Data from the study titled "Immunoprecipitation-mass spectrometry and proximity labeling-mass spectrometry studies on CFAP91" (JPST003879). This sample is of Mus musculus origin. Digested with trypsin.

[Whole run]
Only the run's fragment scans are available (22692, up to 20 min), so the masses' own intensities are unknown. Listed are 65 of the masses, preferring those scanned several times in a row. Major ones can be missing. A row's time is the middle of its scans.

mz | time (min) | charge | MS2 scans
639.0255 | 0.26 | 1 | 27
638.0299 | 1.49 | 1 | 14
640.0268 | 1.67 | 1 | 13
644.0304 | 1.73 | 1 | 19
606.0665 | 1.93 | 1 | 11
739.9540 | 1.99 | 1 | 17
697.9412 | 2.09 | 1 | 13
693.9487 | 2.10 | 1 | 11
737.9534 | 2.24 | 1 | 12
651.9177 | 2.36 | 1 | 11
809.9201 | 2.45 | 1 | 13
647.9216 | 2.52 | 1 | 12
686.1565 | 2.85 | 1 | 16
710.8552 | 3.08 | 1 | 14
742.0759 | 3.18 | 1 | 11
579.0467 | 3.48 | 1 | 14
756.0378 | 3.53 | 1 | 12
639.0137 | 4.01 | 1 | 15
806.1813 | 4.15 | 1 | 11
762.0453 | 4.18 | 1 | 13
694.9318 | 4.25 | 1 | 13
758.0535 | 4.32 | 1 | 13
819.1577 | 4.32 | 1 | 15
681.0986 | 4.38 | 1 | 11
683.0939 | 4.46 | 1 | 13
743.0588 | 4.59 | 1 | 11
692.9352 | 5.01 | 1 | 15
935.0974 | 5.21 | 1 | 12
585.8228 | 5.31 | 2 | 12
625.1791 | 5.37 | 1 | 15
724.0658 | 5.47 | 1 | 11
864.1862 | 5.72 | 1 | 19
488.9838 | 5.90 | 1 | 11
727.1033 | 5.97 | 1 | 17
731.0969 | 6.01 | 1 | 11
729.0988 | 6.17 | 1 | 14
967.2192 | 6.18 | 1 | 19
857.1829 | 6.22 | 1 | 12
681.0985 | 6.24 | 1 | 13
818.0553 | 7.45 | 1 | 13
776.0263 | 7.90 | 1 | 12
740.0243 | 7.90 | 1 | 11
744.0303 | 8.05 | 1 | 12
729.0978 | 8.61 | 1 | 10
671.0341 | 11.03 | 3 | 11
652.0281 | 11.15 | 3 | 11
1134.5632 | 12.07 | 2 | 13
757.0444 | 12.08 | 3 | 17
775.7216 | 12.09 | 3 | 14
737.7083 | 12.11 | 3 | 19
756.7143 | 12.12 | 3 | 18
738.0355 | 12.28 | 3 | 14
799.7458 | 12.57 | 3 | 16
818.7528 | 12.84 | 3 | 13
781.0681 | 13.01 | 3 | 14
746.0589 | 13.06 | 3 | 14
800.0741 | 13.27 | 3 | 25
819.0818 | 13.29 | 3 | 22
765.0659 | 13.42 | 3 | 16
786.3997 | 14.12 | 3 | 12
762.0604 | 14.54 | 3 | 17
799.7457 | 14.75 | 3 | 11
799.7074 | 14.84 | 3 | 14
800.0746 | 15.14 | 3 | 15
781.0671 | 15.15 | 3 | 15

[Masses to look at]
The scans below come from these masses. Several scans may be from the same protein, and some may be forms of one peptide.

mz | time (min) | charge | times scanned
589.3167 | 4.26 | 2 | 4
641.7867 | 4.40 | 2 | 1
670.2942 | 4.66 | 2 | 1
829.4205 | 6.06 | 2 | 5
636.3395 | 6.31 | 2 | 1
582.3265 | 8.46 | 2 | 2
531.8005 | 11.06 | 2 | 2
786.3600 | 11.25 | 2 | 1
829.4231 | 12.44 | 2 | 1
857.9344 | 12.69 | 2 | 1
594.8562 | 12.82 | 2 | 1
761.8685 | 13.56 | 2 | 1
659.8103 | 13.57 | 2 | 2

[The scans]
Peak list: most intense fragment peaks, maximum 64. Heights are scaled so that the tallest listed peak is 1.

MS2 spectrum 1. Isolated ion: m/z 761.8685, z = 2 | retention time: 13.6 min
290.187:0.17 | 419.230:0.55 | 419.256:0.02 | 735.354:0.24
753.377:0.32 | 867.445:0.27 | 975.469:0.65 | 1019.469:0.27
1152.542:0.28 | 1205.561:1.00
Top hit: VTDVMLC[Carbamidomethyl]VGETGGGK, 0.60
Source protein: Kallikrein 1-related peptidase b27 (Klk1b27, Q9JM71), if the peptide is right
Marked peaks:
419.230,y5
975.469,b9
1205.561,b11

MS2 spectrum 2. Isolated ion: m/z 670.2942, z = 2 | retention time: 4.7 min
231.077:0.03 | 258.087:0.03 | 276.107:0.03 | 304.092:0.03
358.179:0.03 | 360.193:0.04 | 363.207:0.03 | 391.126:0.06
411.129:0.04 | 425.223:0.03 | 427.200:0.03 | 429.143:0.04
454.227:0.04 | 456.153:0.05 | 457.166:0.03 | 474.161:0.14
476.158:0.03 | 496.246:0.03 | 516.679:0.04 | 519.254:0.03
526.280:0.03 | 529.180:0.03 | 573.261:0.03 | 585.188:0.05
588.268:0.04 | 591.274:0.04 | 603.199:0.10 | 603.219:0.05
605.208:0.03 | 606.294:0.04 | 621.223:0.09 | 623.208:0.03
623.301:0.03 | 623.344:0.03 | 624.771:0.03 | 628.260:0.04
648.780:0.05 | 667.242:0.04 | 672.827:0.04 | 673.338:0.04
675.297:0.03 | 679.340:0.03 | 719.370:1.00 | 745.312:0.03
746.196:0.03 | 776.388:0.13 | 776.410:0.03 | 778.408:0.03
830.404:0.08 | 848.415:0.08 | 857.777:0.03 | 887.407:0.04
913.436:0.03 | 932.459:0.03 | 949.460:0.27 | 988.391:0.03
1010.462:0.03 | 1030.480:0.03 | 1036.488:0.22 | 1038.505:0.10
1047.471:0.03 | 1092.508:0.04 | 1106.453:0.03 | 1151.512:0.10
Top hit: [Carbamidomethyl]-MDSTEPPYSQK, 0.85
Source protein: Elongation factor 1-alpha 1 (Eef1a1, P10126)
Marked peaks:
719.370,y6
360.193,y6^2
848.415,y7
949.460,y8
1036.488,y9
1151.512,y10
304.092,b2
391.126,b3
621.223,b5
830.404,y7-H2O
474.161,b4-H2O
603.199,b5-H2O
573.261,internal PPYSQ

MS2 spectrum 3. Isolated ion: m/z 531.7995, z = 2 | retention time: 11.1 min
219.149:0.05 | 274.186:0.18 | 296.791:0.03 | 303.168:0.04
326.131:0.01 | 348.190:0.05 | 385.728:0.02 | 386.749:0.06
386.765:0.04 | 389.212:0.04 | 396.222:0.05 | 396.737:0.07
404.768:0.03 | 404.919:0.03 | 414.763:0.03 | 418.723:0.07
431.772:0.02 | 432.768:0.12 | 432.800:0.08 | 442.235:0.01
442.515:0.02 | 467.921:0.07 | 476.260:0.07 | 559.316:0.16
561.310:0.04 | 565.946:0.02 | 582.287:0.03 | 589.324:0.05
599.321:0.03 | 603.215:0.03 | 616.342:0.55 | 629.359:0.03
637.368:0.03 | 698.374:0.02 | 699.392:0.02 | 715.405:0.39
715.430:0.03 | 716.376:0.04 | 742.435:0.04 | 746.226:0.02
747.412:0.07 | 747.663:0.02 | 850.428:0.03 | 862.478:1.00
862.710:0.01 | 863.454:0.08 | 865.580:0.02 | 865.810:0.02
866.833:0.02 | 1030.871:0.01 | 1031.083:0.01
Top hit: TVFVGGIDVR, 0.99
Source protein: Deleted in azoospermia-like (Dazl, Q64368)
Marked peaks:
274.186,y2
389.212,y3
559.316,y5
616.342,y6
715.405,y7
862.478,y8
348.190,b3
599.321,y6-NH3
698.374,y7-NH3

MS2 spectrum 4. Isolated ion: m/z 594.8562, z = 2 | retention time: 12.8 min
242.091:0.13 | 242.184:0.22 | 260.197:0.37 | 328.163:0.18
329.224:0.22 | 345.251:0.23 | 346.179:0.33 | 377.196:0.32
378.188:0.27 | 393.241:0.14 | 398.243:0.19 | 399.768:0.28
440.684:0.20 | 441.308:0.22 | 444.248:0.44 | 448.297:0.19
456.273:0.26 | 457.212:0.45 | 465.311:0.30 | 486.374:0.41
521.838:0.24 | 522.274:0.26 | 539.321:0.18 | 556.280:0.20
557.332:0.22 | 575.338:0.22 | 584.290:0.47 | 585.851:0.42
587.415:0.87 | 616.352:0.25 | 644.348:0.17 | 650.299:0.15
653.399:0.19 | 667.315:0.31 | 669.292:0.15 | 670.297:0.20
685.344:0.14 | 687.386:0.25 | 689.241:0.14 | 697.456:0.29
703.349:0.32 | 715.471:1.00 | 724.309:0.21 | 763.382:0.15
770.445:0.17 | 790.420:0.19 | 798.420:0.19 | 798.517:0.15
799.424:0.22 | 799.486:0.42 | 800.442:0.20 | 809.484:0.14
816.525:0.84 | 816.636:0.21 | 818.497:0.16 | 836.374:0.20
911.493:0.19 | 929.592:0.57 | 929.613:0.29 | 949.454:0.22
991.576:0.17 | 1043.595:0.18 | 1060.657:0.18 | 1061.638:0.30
Top hit: QMLTQTLLLK, 0.99
Source protein: WD repeat-containing protein 19 (Wdr19, Q3UGF1)
Marked peaks:
260.197,y2
486.374,y4
587.415,y5
715.471,y6
816.525,y7
929.613,y8
465.311,y8^2
1060.657,y9
703.349,b6
697.456,y6-H2O
798.517,y7-H2O
799.486,y7-NH3
399.768,y7-H2O^2
242.091,b2-H2O
457.212,b4-NH3
584.290,b5-H2O
685.344,b6-H2O
798.420,b7-H2O
911.493,b8-H2O
585.851,precursor-H2O^2
441.308,internal TLLL
444.248,internal LTQT

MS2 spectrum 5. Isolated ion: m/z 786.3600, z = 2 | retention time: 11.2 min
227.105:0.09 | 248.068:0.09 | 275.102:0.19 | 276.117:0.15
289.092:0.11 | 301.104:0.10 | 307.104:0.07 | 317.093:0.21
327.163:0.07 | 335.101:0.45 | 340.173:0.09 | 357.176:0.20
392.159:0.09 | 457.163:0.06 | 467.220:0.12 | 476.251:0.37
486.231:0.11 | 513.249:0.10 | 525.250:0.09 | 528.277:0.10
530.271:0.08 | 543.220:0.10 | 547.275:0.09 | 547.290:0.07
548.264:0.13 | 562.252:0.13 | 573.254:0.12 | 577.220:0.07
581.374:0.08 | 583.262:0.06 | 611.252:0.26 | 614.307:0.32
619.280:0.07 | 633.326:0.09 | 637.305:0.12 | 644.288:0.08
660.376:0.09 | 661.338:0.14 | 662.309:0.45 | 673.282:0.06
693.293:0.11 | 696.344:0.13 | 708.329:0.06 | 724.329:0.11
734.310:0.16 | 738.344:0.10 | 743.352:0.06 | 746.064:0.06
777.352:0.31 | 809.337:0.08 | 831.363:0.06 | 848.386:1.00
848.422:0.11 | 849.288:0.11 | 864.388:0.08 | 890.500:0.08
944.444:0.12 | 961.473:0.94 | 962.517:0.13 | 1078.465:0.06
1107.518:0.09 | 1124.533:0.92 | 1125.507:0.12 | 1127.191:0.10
Top hit: SSC[Carbamidomethyl]IYLWDANTNK, 0.99
Source protein: WD repeat-containing protein 19 (Wdr19, Q3UGF1)
Marked peaks:
476.251,y4
547.290,y5
662.309,y6
848.386,y7
961.473,y8
1124.533,y9
335.101,b3
611.252,b5
724.329,b6
831.363,y7-NH3
944.444,y8-NH3
1107.518,y9-NH3
317.093,b3-H2O
1078.465,b9-H2O
307.104,a3
777.352,precursor-H2O^2
248.068,internal SC[Carbamidomethyl]
486.231,internal LWDA

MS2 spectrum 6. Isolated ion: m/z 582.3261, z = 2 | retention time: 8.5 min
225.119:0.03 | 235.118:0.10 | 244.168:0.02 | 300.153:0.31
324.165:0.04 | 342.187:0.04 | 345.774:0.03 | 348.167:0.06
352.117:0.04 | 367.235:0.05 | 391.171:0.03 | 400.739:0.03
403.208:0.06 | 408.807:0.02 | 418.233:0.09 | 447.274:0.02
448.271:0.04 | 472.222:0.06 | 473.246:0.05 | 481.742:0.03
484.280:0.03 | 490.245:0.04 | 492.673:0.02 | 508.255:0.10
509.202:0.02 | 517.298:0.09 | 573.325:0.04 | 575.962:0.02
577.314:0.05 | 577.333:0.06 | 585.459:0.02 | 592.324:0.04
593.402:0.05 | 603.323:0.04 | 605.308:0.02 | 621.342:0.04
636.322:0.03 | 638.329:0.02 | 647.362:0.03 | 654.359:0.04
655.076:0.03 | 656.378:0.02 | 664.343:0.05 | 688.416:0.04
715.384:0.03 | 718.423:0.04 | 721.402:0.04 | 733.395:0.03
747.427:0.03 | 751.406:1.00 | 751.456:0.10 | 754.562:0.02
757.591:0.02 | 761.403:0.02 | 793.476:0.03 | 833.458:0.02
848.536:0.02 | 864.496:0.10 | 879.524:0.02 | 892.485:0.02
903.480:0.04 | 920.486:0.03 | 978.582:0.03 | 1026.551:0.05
Top hit: GELLPHVSSPK, 0.99
Source protein: WD repeat-containing protein 19 (Wdr19, Q3UGF1)
Marked peaks:
244.168,y2
418.233,y4
517.298,y5
654.359,y6
751.406,y7
864.496,y8
300.153,b3
647.362,b6
833.458,b8
920.486,b9
733.395,y7-H2O
892.485,a9
573.325,precursor-H2O^2
235.118,internal PH
447.274,internal LPHV
508.255,internal PHVSS
605.308,internal PHVSSP

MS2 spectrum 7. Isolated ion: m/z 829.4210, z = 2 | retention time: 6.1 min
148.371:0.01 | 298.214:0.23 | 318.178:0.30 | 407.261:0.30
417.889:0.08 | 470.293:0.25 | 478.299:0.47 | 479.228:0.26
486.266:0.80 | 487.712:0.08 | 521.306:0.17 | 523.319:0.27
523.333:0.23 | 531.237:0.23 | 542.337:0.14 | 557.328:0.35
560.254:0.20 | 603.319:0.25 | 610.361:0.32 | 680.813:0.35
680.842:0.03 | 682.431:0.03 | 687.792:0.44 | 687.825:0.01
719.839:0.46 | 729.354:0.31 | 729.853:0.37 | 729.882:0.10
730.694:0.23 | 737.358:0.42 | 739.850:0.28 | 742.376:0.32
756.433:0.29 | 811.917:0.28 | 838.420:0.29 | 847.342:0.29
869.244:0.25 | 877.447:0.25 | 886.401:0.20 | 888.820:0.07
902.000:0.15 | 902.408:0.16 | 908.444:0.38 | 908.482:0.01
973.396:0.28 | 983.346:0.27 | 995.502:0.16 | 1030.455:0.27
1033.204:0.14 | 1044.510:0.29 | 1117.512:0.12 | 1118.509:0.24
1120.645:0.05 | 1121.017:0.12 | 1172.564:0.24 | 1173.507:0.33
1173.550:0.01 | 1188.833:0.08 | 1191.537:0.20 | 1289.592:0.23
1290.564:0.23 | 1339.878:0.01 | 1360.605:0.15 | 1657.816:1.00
Top hit: ALLATASQC[Carbamidomethyl]QQPAGNK, 0.99
Source protein: Adenylyl cyclase-associated protein 1 (Cap1, P40124)
Marked peaks:
318.178,y3
486.266,y5
742.376,y7
902.408,y8
1030.455,y9
1117.512,y10
1289.592,y12
1360.605,y13
680.813,y13^2
737.358,y14^2
298.214,b3
470.293,b5
756.433,b8
1044.510,b10
1172.564,b11
523.319,b6-H2O
610.361,b7-H2O
1657.816,precursor

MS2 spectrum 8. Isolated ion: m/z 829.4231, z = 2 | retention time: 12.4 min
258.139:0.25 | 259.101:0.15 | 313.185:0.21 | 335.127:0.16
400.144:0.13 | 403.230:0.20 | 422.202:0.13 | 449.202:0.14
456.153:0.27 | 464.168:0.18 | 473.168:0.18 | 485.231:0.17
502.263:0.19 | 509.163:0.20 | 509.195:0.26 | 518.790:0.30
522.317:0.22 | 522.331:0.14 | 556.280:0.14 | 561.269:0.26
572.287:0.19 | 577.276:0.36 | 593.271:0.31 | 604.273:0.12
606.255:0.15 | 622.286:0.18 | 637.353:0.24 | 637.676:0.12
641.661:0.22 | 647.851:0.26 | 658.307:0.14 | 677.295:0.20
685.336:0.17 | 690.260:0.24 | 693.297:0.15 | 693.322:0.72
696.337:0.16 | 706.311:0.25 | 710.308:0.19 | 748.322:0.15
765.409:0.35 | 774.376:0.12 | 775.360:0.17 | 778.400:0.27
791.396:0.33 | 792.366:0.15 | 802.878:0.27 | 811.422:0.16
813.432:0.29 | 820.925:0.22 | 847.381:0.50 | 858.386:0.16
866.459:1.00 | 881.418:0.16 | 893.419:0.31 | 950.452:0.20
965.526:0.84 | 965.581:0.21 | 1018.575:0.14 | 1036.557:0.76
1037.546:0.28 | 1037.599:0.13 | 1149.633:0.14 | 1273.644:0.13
Top hit: SSGNYLAVTGADYIVK, 0.99
Source protein: WD repeat-containing protein 19 (Wdr19, Q3UGF1)
Marked peaks:
522.331,y4
637.353,y5
765.409,y7
866.459,y8
965.526,y9
1036.557,y10
518.790,y10^2
1149.633,y11
509.195,b5
622.286,b6
693.322,b7
893.419,b9
950.452,b10
1018.575,y10-H2O
647.851,y12-H2O^2
604.273,b6-H2O
774.376,b8-H2O
775.360,b8-NH3
820.925,precursor-NH3^2
259.101,internal SGN

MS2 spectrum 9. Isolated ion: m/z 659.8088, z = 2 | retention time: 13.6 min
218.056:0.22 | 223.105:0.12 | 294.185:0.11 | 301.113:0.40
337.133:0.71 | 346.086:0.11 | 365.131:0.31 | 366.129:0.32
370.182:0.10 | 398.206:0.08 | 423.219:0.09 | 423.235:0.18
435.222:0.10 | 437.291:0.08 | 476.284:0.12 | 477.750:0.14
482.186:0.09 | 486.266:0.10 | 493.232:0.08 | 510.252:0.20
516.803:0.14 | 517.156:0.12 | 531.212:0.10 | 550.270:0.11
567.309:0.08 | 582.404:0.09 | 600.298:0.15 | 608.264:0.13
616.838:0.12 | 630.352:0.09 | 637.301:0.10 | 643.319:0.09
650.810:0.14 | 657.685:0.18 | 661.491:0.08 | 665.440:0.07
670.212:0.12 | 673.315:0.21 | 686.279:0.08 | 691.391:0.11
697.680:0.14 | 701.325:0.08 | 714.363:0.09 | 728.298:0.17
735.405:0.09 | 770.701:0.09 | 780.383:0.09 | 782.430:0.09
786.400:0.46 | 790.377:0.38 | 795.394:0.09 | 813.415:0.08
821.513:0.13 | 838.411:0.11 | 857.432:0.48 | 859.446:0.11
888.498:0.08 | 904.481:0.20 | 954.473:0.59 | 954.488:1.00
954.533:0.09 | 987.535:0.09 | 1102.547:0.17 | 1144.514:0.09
Top hit: C[Carbamidomethyl]GFPALYSEFK, 0.99
Source protein: WD repeat-containing protein 19 (Wdr19, Q3UGF1)
Marked peaks:
294.185,y2
423.219,y3
510.252,y4
673.315,y5
786.400,y6
857.432,y7
954.488,y8
477.750,y8^2
218.056,b2
365.131,b3
493.232,y4-NH3
337.133,a3
650.810,precursor-H2O^2
435.222,internal ALYS

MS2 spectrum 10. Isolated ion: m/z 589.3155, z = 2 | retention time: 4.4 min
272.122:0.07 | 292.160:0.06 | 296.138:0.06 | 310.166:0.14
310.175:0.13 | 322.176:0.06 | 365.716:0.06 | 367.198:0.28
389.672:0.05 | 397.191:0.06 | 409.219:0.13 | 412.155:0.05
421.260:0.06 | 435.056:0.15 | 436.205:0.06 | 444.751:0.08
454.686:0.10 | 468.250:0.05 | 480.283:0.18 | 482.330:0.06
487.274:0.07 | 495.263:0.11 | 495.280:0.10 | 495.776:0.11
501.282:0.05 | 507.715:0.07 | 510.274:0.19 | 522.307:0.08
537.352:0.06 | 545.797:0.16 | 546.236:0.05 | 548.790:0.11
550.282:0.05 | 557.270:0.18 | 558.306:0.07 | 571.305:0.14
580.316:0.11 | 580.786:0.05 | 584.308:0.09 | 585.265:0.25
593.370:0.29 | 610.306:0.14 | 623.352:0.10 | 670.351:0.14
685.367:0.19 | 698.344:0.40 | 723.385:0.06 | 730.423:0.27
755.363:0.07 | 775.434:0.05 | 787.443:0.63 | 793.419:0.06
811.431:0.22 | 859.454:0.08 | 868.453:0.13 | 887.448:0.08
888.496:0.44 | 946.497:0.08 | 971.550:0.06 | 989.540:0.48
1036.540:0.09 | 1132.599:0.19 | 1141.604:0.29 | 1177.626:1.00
Top hit: not identified

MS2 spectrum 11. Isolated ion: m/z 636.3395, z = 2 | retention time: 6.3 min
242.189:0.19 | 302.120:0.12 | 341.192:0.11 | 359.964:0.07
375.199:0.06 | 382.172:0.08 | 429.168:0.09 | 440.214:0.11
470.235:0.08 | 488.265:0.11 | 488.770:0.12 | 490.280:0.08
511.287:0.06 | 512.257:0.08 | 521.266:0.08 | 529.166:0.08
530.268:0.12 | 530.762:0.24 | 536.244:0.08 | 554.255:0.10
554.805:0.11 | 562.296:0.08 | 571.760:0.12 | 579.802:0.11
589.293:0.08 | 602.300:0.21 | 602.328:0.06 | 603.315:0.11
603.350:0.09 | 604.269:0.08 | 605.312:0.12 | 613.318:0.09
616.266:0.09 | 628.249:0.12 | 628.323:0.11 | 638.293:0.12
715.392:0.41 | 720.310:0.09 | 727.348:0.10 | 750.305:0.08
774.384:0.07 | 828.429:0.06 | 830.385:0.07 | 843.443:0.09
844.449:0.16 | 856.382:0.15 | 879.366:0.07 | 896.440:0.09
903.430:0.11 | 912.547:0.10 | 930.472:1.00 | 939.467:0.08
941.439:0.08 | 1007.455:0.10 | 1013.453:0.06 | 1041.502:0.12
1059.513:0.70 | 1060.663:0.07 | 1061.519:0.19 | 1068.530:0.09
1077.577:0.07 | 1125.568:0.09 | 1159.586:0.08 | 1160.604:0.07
Top hit: IVESQINFHGK, 0.99
Source protein: Deleted in azoospermia-like (Dazl, Q64368)
Marked peaks:
341.192,y3
488.265,y4
602.300,y5
715.392,y6
843.443,y7
930.472,y8
1059.513,y9
530.268,y9^2
579.802,y10^2
1068.530,b9
1125.568,b10
1041.502,y9-H2O
521.266,y9-H2O^2
375.199,internal INF
512.257,internal INFH

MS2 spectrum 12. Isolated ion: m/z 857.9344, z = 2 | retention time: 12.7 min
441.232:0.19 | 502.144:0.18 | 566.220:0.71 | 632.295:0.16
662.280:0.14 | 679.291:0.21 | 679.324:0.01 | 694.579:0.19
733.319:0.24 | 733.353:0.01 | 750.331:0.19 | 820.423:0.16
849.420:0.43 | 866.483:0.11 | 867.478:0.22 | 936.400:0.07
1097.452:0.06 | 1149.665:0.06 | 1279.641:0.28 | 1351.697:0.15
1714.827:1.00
Top hit: [Carbamidomethyl]-SSGNYLAVTGADYIVK, 0.35
Source protein: WD repeat-containing protein 19 (Wdr19, Q3UGF1), if the peptide is right
Marked peaks:
1149.665,y11
566.220,b5
679.291,b6
750.331,b7
849.420,b8
662.280,b6-NH3
733.319,b7-NH3

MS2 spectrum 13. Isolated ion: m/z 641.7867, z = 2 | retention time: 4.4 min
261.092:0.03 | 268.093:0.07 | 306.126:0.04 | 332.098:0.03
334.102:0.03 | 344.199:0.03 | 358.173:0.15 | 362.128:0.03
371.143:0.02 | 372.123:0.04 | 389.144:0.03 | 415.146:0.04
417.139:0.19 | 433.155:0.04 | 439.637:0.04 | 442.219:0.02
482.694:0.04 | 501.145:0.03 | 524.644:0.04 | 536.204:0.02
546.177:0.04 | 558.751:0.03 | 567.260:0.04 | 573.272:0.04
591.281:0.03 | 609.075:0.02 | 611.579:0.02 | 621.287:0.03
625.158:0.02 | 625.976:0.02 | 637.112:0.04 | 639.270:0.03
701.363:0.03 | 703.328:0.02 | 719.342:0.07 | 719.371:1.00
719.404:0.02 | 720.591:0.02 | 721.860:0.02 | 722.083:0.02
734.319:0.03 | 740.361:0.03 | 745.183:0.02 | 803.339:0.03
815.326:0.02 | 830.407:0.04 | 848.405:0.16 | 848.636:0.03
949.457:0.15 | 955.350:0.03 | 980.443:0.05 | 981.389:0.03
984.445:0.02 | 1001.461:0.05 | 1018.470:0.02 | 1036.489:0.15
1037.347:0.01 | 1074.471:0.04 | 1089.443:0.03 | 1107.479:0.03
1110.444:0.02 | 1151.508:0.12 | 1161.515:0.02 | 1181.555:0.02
Compared with scan 2, this peptide measures about 57.02 Da lighter. The peaks in common include scan 2's y6, y7, y8, y9 and y10. Shifted by that mass: scan 2's b3 to 334.102.
Top hit: MDSTEPPYSQK, 0.99
Source protein: Elongation factor 1-alpha 1 (Eef1a1, P10126)
Marked peaks:
719.371,y6
848.405,y7
949.457,y8
1036.489,y9
1151.508,y10
334.102,b3
701.363,y6-H2O
830.407,y7-H2O
1018.470,y9-H2O
567.260,y10-H2O^2
417.139,b4-H2O
546.177,b5-H2O
358.173,internal PPY
433.155,internal DSTE

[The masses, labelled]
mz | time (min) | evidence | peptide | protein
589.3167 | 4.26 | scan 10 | unassigned | -
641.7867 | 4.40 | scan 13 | MDSTEPPYSQK | Eef1a1
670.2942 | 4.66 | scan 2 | [Carbamidomethyl]-MDSTEPPYSQK | Eef1a1
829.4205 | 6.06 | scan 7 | ALLATASQC[Carbamidomethyl]QQPAGNK | Cap1
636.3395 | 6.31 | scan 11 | IVESQINFHGK | Dazl
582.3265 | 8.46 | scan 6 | GELLPHVSSPK | Wdr19
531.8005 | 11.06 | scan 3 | TVFVGGIDVR | Dazl
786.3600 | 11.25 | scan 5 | SSC[Carbamidomethyl]IYLWDANTNK | Wdr19
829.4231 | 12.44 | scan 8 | SSGNYLAVTGADYIVK | Wdr19
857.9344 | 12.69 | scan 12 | [Carbamidomethyl]-SSGNYLAVTGADYIVK (only a guess) | Wdr19, if the peptide is right
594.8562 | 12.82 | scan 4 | QMLTQTLLLK | Wdr19
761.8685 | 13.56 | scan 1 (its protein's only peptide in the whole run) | VTDVMLC[Carbamidomethyl]VGETGGGK (uncertain) | Klk1b27, if the peptide is right (rests on one peptide)
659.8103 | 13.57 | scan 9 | C[Carbamidomethyl]GFPALYSEFK | Wdr19

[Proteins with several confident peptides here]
- Scans 3 and 11: 2 peptides of Deleted in azoospermia-like (Dazl, Q64368). These scans cover residues 41-50 and 96-106 of its 298 residues.
- Scans 4, 5, 6, 8 and 9: 5 peptides of WD repeat-containing protein 19 (Wdr19, Q3UGF1). These scans cover residues 24-39, 76-88, 651-660, 886-896 and 1295-1305 of its 1341 residues. Scan 12 may belong here too.